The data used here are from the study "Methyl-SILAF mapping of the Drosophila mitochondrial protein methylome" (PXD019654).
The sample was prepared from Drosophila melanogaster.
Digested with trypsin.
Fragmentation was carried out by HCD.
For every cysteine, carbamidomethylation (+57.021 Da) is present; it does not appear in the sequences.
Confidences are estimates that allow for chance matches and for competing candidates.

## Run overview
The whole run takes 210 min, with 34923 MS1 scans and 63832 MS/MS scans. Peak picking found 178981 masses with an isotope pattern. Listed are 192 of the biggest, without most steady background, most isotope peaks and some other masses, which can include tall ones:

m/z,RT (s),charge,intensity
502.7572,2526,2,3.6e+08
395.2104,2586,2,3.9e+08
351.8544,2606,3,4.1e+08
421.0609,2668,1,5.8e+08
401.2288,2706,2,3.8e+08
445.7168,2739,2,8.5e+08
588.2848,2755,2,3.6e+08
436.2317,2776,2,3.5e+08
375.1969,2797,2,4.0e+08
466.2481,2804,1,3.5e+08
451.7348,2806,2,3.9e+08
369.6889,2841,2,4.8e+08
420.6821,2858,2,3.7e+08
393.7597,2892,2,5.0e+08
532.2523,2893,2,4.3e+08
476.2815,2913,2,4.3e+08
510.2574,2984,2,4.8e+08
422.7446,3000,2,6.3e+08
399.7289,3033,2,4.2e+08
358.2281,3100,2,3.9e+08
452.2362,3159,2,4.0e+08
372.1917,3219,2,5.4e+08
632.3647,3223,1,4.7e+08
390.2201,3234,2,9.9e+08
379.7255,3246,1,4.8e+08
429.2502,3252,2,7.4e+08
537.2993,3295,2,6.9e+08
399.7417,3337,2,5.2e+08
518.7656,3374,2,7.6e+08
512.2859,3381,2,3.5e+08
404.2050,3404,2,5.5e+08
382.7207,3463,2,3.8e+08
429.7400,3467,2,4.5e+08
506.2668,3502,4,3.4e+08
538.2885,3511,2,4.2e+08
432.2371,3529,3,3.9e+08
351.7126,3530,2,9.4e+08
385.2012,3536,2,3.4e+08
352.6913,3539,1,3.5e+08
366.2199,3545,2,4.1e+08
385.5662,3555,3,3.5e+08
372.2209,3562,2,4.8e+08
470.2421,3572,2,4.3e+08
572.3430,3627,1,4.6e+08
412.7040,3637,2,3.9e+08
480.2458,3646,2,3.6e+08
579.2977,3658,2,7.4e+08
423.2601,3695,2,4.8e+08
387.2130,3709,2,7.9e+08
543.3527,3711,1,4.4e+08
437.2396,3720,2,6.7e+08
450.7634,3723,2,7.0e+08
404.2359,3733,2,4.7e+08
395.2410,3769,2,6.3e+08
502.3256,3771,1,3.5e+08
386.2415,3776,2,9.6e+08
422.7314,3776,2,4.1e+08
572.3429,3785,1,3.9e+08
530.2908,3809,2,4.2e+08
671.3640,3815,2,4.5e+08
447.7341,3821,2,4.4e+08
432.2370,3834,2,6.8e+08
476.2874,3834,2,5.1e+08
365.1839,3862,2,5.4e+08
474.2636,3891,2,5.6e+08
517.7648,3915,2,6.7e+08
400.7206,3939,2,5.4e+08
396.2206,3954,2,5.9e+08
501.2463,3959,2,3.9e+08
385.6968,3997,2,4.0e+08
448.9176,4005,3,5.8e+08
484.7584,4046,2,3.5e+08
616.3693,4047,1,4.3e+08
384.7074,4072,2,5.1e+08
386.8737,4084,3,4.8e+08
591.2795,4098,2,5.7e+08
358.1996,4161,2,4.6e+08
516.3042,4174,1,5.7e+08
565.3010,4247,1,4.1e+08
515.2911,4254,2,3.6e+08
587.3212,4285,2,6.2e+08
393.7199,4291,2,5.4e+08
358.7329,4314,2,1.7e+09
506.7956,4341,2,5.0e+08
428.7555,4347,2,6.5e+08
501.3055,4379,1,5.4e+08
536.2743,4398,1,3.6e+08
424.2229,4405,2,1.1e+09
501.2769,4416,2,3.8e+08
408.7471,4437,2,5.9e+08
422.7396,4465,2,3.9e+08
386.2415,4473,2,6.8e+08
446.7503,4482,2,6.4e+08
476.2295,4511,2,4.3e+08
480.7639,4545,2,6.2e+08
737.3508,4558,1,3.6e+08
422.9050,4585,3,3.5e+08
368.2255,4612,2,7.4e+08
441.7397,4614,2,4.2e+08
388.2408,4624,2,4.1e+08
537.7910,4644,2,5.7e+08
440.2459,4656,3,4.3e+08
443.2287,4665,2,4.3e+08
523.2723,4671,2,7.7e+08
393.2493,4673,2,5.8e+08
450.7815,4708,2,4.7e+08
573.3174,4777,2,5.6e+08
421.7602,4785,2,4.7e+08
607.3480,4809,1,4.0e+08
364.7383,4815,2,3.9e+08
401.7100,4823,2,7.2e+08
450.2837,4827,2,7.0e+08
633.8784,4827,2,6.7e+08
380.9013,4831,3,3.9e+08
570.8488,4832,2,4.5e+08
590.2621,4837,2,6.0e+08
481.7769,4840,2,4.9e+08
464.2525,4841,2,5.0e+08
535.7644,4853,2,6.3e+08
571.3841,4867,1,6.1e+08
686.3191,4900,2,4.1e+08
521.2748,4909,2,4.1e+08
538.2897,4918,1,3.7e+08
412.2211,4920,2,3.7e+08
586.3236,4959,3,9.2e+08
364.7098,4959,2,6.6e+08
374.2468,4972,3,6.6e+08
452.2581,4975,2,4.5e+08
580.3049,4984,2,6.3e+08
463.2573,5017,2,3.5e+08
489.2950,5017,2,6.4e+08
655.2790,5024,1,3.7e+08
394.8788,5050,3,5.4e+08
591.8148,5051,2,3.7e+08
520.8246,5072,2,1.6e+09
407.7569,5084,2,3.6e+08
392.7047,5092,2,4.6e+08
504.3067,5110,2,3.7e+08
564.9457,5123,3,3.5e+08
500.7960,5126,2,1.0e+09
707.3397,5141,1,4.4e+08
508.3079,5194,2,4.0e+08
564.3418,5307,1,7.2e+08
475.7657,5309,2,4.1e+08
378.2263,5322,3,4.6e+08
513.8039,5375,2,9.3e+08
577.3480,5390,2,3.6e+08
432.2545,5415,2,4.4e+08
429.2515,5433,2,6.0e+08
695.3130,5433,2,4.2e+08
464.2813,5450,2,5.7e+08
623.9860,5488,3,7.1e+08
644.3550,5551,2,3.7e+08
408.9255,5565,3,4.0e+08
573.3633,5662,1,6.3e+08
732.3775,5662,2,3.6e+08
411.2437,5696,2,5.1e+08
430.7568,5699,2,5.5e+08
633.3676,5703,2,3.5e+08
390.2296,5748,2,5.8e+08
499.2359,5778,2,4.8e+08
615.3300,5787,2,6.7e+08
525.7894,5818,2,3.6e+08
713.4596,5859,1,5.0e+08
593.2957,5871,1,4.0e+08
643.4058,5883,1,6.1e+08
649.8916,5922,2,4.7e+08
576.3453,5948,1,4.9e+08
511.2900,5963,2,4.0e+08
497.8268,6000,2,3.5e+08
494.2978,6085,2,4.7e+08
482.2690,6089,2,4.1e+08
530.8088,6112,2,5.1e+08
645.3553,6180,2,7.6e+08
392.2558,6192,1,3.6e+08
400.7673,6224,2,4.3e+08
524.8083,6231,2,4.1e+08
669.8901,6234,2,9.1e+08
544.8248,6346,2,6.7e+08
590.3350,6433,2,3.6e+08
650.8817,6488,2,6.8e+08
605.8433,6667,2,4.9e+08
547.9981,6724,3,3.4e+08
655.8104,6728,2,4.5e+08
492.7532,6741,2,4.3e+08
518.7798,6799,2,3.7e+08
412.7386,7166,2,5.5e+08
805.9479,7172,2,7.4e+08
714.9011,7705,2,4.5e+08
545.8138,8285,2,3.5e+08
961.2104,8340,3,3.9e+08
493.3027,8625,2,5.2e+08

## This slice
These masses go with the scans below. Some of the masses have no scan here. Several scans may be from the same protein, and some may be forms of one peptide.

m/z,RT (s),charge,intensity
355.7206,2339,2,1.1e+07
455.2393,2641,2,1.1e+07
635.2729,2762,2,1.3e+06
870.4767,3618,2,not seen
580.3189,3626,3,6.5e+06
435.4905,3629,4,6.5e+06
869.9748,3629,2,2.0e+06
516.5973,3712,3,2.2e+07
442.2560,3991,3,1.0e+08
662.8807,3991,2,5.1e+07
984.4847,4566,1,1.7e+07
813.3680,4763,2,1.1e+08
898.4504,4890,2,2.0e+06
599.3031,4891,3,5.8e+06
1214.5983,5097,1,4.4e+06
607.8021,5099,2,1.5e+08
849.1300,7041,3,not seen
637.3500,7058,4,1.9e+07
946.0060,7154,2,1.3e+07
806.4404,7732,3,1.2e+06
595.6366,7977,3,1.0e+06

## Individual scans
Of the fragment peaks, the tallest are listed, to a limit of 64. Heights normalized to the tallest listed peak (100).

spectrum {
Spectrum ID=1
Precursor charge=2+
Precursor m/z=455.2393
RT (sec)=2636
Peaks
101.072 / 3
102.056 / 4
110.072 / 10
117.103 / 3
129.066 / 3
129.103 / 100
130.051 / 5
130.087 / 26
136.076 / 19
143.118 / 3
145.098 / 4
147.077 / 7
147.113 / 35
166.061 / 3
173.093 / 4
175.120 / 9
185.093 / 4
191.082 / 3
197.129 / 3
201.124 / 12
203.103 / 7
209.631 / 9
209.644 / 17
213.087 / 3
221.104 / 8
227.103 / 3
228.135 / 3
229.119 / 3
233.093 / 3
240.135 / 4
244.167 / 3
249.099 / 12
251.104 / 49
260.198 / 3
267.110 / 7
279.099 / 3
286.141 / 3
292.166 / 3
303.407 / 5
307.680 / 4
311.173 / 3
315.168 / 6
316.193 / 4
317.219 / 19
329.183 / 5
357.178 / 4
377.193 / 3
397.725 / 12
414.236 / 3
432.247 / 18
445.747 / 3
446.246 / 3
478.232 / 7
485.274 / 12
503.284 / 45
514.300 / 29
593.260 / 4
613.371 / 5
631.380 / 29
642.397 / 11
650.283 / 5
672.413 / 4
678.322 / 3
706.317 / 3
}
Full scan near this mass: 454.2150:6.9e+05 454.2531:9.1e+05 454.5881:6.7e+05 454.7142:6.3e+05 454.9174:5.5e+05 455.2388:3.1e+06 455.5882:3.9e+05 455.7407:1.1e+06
Match: DYKAN(deam)GIK, 0.99
Peak annotations: y1 147.113, y2 260.198, y3 317.219, y4 432.247, y5 503.284, y6 631.380, y6^2+ 316.193, y7^2+ 397.725, b2 279.099, b4 478.232, b5 593.260, b6 650.283, y1-18 129.103, y1-17 130.087, y4-18 414.236, y6-17^2+ 307.680, a2 251.104, N(deam)GI internal 286.141, YK internal 292.166, KAN(deam) internal 315.168, AN(deam)GI internal 357.178, immonium Y 136.076

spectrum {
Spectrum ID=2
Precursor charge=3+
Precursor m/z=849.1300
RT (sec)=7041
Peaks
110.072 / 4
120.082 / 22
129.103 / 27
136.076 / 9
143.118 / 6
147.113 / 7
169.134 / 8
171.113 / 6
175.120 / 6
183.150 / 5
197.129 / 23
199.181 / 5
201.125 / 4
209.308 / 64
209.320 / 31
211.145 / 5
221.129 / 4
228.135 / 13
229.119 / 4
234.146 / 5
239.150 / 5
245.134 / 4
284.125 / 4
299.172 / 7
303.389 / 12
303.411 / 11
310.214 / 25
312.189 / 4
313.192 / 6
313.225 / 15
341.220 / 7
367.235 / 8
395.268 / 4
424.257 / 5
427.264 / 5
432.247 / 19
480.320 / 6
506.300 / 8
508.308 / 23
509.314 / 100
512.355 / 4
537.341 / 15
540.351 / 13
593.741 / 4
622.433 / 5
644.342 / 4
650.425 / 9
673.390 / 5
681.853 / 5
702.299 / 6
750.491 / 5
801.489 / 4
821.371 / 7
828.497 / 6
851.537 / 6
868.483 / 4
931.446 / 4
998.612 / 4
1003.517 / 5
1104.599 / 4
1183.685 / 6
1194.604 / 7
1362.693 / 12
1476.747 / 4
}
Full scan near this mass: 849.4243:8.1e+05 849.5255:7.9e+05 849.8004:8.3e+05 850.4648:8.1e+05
Match: KQGLLPLTFANPADYDKIQPTSK, 0.99
Peak annotations: y1 147.113, y2 234.146, y4 432.247, y6 673.390, y7 801.489, y10 1194.604, y12 1362.693, y12^2+ 681.853, y13 1476.747, y18^2+ 1003.517, b4 427.264, b5 540.351, b7 750.491, b8 851.537, b9 998.612, b11 1183.685, y1-18 129.103, b2-18 239.150, b7-17^2+ 367.235, a5 512.355, PAD internal 284.125, QGL internal 299.172, PLTFAN internal 644.342, immonium F 120.082, immonium Y 136.076

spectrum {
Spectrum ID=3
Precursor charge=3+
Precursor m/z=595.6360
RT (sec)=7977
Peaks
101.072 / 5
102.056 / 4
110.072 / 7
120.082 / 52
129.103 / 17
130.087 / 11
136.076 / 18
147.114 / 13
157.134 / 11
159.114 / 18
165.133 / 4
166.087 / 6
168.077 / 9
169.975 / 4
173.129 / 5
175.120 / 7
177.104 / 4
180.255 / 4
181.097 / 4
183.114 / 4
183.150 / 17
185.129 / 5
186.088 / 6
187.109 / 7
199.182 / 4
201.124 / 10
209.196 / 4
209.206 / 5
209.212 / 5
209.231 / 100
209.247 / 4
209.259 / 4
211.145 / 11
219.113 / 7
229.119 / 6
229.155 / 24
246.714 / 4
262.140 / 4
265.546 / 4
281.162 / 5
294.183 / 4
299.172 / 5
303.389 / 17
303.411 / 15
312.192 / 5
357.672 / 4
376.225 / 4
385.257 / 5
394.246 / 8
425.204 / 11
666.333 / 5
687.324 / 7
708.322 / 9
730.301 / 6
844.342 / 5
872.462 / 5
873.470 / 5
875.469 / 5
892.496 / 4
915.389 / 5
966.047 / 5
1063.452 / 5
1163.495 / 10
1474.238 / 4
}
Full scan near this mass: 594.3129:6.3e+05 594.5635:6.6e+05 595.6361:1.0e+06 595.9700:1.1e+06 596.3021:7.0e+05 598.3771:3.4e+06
Match: QGLLPLTFANPADYDK, carrying a sodium ion in place of a proton (+21.982 Da) at an undetermined site, 0.90
Peak annotations: y1 147.114, y2 262.140, y3 425.204, y6 730.301, y7 844.342, y8 915.389, y10 1163.495, y12^2+ 687.324, b2 186.088, b3 299.172, y1-18 129.103, y1-17 130.087, b2-18 168.077, b3-18 281.162, b4-18 394.246, a1 101.072, PLT-18 internal 294.183, PLT internal 312.192, immonium F 120.082, immonium Y 136.076

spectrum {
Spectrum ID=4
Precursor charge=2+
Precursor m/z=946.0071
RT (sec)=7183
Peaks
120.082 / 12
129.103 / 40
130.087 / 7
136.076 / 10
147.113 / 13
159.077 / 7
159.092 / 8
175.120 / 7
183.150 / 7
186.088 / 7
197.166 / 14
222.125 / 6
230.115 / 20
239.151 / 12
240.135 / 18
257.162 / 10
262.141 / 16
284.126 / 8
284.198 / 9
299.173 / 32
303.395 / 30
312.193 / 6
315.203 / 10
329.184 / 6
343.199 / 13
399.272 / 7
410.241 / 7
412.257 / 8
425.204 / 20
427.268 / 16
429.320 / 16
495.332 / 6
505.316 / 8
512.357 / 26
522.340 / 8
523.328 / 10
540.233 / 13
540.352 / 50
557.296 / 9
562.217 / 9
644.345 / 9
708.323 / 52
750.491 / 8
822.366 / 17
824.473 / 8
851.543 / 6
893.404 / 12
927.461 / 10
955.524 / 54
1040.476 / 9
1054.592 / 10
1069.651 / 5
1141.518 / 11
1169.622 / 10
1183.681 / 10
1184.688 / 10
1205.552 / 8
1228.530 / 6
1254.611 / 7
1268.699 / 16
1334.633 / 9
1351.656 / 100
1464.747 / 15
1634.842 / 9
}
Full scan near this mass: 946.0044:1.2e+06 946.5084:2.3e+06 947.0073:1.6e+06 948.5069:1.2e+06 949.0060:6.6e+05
Compared with scan 2, the neutral mass is about 654.37 Da lighter. The peaks in common include scan 2's b4, b5, b7, b8, b11 and y1. Moved by the same mass: scan 2's y10 to 540.233 (y4 here), y12 to 708.323 (y6 here), y13 to 822.366 (y7 here).
Match: KQGLLPLTFANPADYDK, 0.99
Peak annotations: y1 147.113, y2 262.141, y3 425.204, y4 540.233, y6 708.323, y7 822.366, y8 893.404, y9 1040.476, y10 1141.518, y11 1254.611, y12 1351.656, y13 1464.747, y15 1634.842, b2 257.162, b4 427.268, b5 540.352, b7 750.491, b8 851.543, b10 1069.651, b11 1183.681, y1-18 129.103, y1-17 130.087, y12-17 1334.633, b2-18 239.151, b2-17 240.135, b4-17 410.241, b5-18 522.340, b5-17 523.328, a4 399.272, a5 512.357, QG internal 186.088, PAD internal 284.126, GLL internal 284.198, QGL internal 299.173, PLT internal 312.193, QGLL internal 412.257, PADYD internal 562.217, PLTFAN internal 644.345, immonium F 120.082, immonium Y 136.076, b11 iso1 1184.688

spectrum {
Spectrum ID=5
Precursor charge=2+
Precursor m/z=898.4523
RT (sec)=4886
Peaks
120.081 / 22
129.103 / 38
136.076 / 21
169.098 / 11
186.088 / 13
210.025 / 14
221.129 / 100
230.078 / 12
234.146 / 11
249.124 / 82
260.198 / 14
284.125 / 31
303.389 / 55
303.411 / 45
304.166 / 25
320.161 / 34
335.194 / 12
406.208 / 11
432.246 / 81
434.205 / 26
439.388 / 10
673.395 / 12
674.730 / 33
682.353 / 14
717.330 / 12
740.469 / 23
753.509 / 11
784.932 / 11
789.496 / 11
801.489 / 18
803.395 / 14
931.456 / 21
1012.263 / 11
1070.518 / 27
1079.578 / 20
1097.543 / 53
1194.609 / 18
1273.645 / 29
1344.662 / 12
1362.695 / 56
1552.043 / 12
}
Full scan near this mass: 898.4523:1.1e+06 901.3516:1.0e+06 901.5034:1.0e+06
Against scan 2, the neutral mass is about 749.48 Da lighter. The peaks in common include scan 2's y2, y4, y6, y7, y10 and y12. Shifted by that mass: scan 2's b11 to 434.205 (b4 here).
Match: TFANPADYDKIQPTSK, 0.99
Peak annotations: y2 234.146, y3 335.194, y4 432.246, y6 673.395, y7 801.489, y9 1079.578, y10 1194.609, y12 1362.695, b2 249.124, b3 320.161, b4 434.205, b7 717.330, y1-18 129.103, a2 221.129, a4 406.208, PA internal 169.098, AN internal 186.088, PAD internal 284.125, immonium F 120.081, immonium Y 136.076

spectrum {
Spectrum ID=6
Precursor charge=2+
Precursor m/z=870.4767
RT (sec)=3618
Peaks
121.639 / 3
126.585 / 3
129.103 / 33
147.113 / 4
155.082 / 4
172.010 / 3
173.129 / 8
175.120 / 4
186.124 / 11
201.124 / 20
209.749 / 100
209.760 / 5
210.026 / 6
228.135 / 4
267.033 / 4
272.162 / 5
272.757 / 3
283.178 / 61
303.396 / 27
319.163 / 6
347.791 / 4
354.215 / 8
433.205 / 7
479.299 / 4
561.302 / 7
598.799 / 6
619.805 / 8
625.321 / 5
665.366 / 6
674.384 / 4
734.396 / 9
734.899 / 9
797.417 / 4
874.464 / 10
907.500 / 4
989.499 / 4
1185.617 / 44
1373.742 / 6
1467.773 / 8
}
Match: SLAPGKPVDAEIKNGDK as its M+1 isotope, 0.99
Peak annotations: y1 147.113, y3 319.163, y4 433.205, y5 561.302, y6 674.384, y8 874.464, y9 989.499, y11 1185.617, y14^2+ 734.396, b2 201.124, b3 272.162, y1-18 129.103, a2 173.129, PGK internal 283.178, APGK internal 354.215, PGKPV internal 479.299, PVDAEI internal 625.321, y14^2+ iso1 734.899

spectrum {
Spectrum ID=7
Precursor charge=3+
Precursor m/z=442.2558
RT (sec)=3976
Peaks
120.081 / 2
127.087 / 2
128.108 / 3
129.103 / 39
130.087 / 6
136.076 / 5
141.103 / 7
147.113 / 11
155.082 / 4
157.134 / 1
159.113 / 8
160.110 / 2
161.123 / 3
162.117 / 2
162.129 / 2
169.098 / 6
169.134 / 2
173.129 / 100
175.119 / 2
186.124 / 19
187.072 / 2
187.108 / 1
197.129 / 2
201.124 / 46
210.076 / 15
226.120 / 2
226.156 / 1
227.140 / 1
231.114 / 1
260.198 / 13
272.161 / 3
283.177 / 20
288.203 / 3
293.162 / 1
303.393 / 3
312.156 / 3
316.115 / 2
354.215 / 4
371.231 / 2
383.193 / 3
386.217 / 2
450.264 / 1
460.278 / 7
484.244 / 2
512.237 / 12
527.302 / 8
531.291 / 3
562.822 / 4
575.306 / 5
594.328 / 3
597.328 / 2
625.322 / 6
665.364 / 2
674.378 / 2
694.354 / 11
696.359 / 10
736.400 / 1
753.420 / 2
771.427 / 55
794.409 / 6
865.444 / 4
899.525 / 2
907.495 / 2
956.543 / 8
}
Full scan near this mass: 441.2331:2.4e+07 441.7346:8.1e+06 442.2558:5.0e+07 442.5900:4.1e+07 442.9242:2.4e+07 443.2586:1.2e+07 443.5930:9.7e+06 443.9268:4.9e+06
Match: SLAPGKPVDAEIK, 0.99
Peak annotations: y1 147.113, y2 260.198, y4 460.278, y5 575.306, y6 674.378, y7 771.427, y7^2+ 386.217, y8 899.525, y8^2+ 450.264, y9 956.543, y10^2+ 527.302, y11^2+ 562.822, b2 201.124, b3 272.161, y1-18 129.103, y1-17 130.087, y3-18 371.231, y7-18 753.420, a2 173.129, PG-28 internal 127.087, AP-28 internal 141.103, PG internal 155.082, AP internal 169.098, PV-28 internal 169.134, GK internal 186.124, DA internal 187.072, PV internal 197.129, APG internal 226.120, KP internal 226.156, PGK internal 283.177, PVD internal 312.156, DAE internal 316.115, APGK internal 354.215, PVDA internal 383.193, PVDAE internal 512.237, PGKPVD internal 594.328, PVDAEI internal 625.322

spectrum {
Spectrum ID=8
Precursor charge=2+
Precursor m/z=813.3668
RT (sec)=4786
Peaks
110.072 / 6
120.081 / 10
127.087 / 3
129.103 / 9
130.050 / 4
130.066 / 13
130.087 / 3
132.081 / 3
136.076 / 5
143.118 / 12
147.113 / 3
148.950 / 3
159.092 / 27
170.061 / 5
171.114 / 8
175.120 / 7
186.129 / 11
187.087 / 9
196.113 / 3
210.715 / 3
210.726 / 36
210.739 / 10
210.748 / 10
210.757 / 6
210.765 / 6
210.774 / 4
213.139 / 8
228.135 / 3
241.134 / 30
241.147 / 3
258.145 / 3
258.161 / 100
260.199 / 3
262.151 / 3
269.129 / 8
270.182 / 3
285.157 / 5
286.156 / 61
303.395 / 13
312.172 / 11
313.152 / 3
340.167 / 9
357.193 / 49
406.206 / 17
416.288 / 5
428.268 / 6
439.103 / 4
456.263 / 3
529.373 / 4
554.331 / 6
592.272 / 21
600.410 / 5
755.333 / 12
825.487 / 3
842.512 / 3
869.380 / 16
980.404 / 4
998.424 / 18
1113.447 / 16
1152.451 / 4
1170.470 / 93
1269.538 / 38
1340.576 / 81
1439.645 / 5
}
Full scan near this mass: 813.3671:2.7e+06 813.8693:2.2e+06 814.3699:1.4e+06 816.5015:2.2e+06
Match: WVAVGDENYGEGSSR, 0.99
Peak annotations: y1 175.120, y2 262.151, y4 406.206, y6 592.272, y7 755.333, y8 869.380, y9 998.424, y10 1113.447, y11 1170.470, y12 1269.538, y13 1340.576, y14 1439.645, b2 286.156, b3 357.193, b4 456.263, y9-18 980.404, y11-18 1152.451, a2 258.161, a4 428.268, VA-28 internal 143.118, VA internal 171.114, AVG internal 228.135, VAV internal 270.182, immonium Y 136.076, immonium W 159.092

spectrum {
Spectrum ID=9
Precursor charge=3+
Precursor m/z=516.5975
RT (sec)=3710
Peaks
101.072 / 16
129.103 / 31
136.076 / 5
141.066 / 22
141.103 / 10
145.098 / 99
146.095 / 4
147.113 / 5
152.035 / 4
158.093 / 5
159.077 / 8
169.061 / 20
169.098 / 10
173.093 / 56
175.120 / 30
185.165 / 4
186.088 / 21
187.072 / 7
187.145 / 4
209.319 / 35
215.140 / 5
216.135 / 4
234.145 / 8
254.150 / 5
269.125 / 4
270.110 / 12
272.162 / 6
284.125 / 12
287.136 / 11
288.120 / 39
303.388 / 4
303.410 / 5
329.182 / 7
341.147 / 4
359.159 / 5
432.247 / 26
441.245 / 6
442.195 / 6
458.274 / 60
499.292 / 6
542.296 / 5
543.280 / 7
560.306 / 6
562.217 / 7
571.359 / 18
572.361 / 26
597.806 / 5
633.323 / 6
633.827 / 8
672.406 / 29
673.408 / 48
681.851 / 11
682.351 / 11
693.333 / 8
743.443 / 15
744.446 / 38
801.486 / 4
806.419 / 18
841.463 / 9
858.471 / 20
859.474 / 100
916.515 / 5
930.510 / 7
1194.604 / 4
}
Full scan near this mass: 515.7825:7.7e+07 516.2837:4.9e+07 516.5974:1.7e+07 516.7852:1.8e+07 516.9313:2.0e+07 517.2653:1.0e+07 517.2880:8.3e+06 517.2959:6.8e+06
Compared with scan 5, the neutral mass is about 248.12 Da lighter. Shared peaks include scan 5's y2, y4, y7 and y10. Shifted by that mass: scan 5's b4 to 186.088 (b2 here).
Match: ANPADYDKIQPTSK, 0.90
Peak annotations: y1 147.113, y2 234.145, y4 432.247, y5 560.306, y7 801.486, y8 916.515, y10 1194.604, y10^2+ 597.806, y11^2+ 633.323, y12^2+ 681.851, b2 186.088, y1-18 129.103, y2-18 216.135, y5-18 542.296, y5-17 543.280, b2-17 169.061, a2 158.093, immonium Q 101.072, immonium Y 136.076, y11^2+ iso1 633.827, y12^2+ iso1 682.351

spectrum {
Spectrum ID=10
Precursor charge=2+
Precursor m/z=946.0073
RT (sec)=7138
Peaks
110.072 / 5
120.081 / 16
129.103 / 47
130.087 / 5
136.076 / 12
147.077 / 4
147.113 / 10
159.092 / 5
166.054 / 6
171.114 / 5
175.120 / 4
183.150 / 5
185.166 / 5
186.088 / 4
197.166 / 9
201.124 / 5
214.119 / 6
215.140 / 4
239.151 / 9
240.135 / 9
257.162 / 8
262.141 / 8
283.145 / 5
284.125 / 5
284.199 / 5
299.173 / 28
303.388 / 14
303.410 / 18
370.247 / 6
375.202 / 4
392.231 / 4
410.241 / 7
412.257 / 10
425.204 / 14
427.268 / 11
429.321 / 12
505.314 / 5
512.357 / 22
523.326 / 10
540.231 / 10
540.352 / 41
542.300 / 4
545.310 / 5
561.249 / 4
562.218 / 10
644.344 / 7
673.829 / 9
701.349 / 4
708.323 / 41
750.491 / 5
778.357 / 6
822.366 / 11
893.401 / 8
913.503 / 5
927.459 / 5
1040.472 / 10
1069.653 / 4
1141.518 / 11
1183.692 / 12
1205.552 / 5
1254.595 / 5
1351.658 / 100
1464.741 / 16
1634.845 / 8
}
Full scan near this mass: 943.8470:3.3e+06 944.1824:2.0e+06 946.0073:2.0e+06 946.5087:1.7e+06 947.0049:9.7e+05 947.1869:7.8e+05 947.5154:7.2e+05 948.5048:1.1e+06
Same precursor as scan 4. Recurring here: that scan's y7, y8, y9, y10, y11, y12, y13 and y15.
Match: KQGLLPLTFANPADYDK, 0.99
Peak annotations: y1 147.113, y2 262.141, y3 425.204, y4 540.231, y6 708.323, y7 822.366, y8 893.401, y9 1040.472, y10 1141.518, y11 1254.595, y12 1351.658, y13 1464.741, y15 1634.845, b2 257.162, b4 427.268, b5 540.352, b7 750.491, b10 1069.653, b11 1183.692, y1-18 129.103, y1-17 130.087, b2-18 239.151, b2-17 240.135, b4-17 410.241, b5-17 523.326, a5 512.357, GL internal 171.114, QG internal 186.088, LT internal 215.140, PAD internal 284.125, GLL internal 284.199, QGL internal 299.173, QGLL internal 412.257, PADYD internal 562.218, PLTFAN internal 644.344, immonium F 120.081, immonium Y 136.076

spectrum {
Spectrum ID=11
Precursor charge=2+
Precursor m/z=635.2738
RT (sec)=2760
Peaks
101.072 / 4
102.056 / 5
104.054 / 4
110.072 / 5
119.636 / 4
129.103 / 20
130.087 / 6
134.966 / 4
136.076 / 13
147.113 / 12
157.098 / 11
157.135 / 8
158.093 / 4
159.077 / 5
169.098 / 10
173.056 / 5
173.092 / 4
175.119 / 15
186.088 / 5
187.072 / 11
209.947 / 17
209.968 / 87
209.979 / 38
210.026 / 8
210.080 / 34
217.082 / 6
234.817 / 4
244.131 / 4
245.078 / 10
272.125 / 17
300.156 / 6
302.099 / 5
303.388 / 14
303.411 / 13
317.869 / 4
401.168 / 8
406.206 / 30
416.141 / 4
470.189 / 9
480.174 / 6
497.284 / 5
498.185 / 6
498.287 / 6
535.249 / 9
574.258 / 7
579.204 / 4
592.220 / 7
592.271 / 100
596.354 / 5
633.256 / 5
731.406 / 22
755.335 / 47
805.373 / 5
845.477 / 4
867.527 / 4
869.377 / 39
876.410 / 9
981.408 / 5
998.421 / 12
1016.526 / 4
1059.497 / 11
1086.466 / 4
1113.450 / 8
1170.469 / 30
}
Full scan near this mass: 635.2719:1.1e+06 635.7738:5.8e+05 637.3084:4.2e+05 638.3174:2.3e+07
Against scan 8, this peptide measures about 356.19 Da lighter. Shared peaks include scan 8's y1, y4, y6, y7, y8, y9, y10 and y11.
Match: VGDENYGEGSSR, 0.99
Peak annotations: y1 175.119, y4 406.206, y5 535.249, y6 592.271, y7 755.335, y8 869.377, y9 998.421, y10 1113.450, y11 1170.469, b2 157.098, b3 272.125, b4 401.168, y1-17 158.093, y6-18 574.258, b5-17 498.185, a2 129.103, a3 244.131, GE-28 internal 159.077, GD internal 173.056, GE internal 187.072, DE-28 internal 217.082, DE internal 245.078, GDE internal 302.099, GDEN internal 416.141, immonium E 102.056, immonium Y 136.076

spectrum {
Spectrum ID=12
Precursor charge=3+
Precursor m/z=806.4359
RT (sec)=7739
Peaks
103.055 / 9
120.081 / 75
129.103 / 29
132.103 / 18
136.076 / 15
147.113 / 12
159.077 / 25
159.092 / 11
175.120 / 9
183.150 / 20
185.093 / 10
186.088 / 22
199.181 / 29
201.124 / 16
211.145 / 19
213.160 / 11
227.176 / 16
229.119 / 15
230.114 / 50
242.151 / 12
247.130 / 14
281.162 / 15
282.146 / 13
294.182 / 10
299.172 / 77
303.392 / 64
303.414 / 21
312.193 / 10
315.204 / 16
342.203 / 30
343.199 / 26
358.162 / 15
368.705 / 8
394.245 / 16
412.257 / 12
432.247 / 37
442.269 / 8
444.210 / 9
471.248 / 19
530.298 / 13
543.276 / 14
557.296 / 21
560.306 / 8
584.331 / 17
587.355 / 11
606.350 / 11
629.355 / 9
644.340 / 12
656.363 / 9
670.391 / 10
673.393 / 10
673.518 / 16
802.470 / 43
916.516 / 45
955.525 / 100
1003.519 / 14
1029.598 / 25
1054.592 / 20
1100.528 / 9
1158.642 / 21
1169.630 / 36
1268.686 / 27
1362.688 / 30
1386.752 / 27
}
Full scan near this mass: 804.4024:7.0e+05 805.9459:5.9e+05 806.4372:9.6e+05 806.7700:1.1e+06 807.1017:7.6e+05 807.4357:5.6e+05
Compared with scan 2, this peptide measures about 128.08 Da lighter. The peaks in common include that scan's y1, y4, y6, y12 and y18^2+.
Match: QGLLPLTFANPADYDKIQPTSK, 0.90
Peak annotations: y1 147.113, y4 432.247, y5 560.306, y6 673.393, y8 916.516, y12 1362.688, y18^2+ 1003.519, b2 186.088, b3 299.172, b4 412.257, y1-18 129.103, y5-17 543.276, y6-17 656.363, b3-18 281.162, b3-17 282.146, b4-18 394.245, PLT-18 internal 294.182, PLT internal 312.193, PLTFA internal 530.298, PLTFAN internal 644.340, immonium F 120.081, immonium Y 136.076

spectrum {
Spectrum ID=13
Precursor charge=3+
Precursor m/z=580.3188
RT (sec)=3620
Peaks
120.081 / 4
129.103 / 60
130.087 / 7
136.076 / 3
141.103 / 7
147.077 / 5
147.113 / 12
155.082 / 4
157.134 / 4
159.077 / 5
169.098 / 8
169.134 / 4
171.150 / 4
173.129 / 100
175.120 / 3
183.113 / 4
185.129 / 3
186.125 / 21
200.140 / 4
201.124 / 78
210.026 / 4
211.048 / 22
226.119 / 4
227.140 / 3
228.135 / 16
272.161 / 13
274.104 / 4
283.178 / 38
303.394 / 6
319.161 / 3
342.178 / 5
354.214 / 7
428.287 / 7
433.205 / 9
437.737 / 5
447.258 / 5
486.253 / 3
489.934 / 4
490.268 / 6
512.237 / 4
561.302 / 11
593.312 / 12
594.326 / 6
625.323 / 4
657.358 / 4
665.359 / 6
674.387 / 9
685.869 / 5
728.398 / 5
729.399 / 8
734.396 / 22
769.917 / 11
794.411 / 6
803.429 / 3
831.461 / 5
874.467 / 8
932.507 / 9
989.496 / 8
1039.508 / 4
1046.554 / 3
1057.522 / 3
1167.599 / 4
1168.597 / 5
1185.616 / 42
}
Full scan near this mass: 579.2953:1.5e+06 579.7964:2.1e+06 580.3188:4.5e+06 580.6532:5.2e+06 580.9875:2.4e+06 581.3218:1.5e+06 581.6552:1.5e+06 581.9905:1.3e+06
Compared with scan 7, the neutral mass is about 414.19 Da heavier. Recurring here: scan 7's b2, b3 and y1. Moved by the same mass, divided by the ion's charge: that scan's y2 to 674.387 (y6 here), y4 to 874.467 (y8 here), y5 to 989.496 (y9 here), y7 to 1185.616 (y11 here), y7^2+ to 593.312 (y11^2+ here).
Match: SLAPGKPVDAEIKNGDK, 0.99
Peak annotations: y1 147.113, y3 319.161, y4 433.205, y5 561.302, y6 674.387, y7 803.429, y8 874.467, y8^2+ 437.737, y9 989.496, y11 1185.616, y11^2+ 593.312, y12^2+ 657.358, y13^2+ 685.869, y14^2+ 734.396, y14^3+ 489.934, y15^2+ 769.917, b2 201.124, b3 272.161, y1-18 129.103, y1-17 130.087, y11-18 1167.599, y11-17 1168.597, b2-18 183.113, a2 173.129, AP-28 internal 141.103, PG internal 155.082, LA-28 internal 157.134, AP internal 169.098, LA internal 185.129, GK internal 186.125, APG internal 226.119, PGK internal 283.178, APGK internal 354.214, PVDAE internal 512.237, PGKPVD internal 594.326, PVDAEI internal 625.323, y14^3+ iso1 490.268

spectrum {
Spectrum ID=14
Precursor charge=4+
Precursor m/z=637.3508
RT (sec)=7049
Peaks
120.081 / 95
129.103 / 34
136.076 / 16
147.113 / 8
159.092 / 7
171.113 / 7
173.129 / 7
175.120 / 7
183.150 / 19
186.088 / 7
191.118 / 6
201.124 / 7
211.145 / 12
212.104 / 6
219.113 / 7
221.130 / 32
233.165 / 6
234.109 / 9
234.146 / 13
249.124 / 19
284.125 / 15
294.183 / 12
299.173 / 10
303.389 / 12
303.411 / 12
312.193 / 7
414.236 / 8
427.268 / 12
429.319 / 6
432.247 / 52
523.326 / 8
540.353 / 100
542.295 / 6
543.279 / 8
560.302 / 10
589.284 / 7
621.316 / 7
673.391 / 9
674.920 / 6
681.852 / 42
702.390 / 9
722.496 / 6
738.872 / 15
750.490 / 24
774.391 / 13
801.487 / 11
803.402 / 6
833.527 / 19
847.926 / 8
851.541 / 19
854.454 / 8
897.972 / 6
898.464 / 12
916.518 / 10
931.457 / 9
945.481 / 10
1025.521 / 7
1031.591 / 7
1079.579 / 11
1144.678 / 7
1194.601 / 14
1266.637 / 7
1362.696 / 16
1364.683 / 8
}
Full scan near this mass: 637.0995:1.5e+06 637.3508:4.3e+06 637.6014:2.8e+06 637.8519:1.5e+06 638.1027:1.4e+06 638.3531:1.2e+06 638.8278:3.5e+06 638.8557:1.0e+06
Match: KQGLLPLTFANPADYDKIQPTSK as its M+1 isotope, 0.99
Peak annotations: y1 147.113, y2 234.146, y4 432.247, y5 560.302, y6 673.391, y7 801.487, y8 916.518, y9 1079.579, y10 1194.601, y12 1362.696, y12^2+ 681.852, y13^2+ 738.872, y14^2+ 774.391, y15^2+ 847.926, b4 427.268, b5 540.353, b7 750.490, b8 851.541, y1-18 129.103, y4-18 414.236, y5-18 542.295, y5-17 543.279, b5-17 523.326, b8-18 833.527, a7 722.496, GL internal 171.113, LP-28 internal 183.150, QG internal 186.088, FA-28 internal 191.118, LP internal 211.145, NP internal 212.104, FA internal 219.113, TF-28 internal 221.130, TF internal 249.124, PAD internal 284.125, PLT-18 internal 294.183, QGL internal 299.173, PLT internal 312.193, immonium F 120.081, immonium Y 136.076

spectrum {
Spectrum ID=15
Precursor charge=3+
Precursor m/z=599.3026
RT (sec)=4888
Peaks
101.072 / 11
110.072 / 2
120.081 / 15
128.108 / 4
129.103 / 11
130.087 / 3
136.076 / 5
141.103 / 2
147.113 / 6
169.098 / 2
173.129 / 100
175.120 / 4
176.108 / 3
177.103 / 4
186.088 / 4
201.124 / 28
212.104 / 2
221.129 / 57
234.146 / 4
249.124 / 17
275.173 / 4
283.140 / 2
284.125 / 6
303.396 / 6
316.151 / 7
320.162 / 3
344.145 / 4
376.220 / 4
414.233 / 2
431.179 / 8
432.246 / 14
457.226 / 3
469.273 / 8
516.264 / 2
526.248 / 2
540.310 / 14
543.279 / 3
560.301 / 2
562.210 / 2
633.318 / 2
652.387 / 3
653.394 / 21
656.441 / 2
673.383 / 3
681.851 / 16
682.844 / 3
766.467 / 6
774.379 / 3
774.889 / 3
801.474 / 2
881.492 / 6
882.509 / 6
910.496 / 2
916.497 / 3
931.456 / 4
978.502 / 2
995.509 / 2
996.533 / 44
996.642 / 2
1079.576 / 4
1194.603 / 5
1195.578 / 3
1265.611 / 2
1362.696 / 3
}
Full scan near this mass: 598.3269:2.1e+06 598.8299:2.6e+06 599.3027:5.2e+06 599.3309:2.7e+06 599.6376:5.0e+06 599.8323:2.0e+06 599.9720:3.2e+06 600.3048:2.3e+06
The same neutral mass as scan 5, in a different charge state and at about the same time. Recurring here: scan 5's b2, b3, y2, y4, y6, y9, y10 and y12.
Match: TFANPADYDKIQPTSK, 0.99
Peak annotations: y1 147.113, y2 234.146, y4 432.246, y5 560.301, y6 673.383, y9 1079.576, y10 1194.603, y11^2+ 633.318, y12 1362.696, y12^2+ 681.851, b2 249.124, b3 320.162, y1-18 129.103, y1-17 130.087, y4-18 414.233, y5-17 543.279, a2 221.129, ANP internal 283.140, PAD internal 284.125, immonium Q 101.072, immonium F 120.081, immonium Y 136.076

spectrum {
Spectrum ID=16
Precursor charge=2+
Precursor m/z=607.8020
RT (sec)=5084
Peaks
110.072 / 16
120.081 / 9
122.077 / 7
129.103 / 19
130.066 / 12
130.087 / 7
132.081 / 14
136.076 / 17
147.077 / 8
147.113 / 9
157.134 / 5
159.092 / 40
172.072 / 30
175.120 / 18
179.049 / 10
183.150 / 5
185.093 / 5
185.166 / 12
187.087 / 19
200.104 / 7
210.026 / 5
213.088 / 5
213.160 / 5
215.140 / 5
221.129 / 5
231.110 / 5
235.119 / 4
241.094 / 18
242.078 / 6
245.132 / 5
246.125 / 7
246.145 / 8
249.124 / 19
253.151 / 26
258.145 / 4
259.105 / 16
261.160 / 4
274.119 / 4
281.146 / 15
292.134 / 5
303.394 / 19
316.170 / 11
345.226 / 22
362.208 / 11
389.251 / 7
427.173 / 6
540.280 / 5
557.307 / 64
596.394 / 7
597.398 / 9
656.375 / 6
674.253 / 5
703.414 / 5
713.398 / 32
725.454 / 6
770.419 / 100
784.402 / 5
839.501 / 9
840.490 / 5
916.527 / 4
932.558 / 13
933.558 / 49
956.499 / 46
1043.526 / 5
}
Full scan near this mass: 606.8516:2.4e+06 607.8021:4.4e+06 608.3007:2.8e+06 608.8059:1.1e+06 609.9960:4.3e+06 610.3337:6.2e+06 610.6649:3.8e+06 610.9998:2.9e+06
Match: NGSWGGVPDVAR, 0.99
Peak annotations: y1 175.120, y3 345.226, y5 557.307, y6 656.375, y7 713.398, y8 770.419, y9 956.499, y10 1043.526, b2 172.072, b3 259.105, y5-17 540.280, b3-18 241.094, b3-17 242.078, b4-18 427.173, a3 231.110, PD-28 internal 185.093, PD internal 213.088, SW-28 internal 246.125, SW internal 274.119, immonium W 159.092

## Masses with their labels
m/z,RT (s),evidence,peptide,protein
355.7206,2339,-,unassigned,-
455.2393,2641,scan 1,DYKAN(deam)GIK,mAcon1
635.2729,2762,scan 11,VGDENYGEGSSR,mAcon1
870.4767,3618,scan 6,SLAPGKPVDAEIKNGDK as its M+1 isotope,mAcon1
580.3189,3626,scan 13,SLAPGKPVDAEIKNGDK,mAcon1
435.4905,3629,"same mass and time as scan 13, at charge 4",SLAPGKPVDAEIKNGDK,mAcon1
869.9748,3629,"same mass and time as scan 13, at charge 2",SLAPGKPVDAEIKNGDK,mAcon1
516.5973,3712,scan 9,ANPADYDKIQPTSK,mAcon1
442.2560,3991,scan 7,SLAPGKPVDAEIK,mAcon1
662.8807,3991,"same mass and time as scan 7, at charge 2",SLAPGKPVDAEIK,mAcon1
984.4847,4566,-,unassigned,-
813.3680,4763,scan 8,WVAVGDENYGEGSSR,mAcon1
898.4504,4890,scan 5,TFANPADYDKIQPTSK,mAcon1
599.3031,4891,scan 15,TFANPADYDKIQPTSK,mAcon1
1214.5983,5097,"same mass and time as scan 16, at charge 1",NGSWGGVPDVAR,mAcon1
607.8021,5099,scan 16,NGSWGGVPDVAR,mAcon1
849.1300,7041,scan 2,KQGLLPLTFANPADYDKIQPTSK,mAcon1
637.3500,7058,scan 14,KQGLLPLTFANPADYDKIQPTSK as its M+1 isotope,mAcon1
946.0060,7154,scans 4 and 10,KQGLLPLTFANPADYDK,mAcon1
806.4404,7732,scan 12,QGLLPLTFANPADYDKIQPTSK,mAcon1
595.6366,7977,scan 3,"QGLLPLTFANPADYDK plus a sodium ion in place of a proton (+21.982 Da), site not determined",mAcon1

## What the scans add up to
- Scans 1, 2, 3, 4, 5, 6, 7, 8, 9, 10, 11, 12, 13, 14, 15 and 16: 12 peptides of Aconitate hydratase, mitochondrial (mAcon1, Q9VIE8). These scans cover residues 645-679, 709-731 and 739-755 of its 787 residues.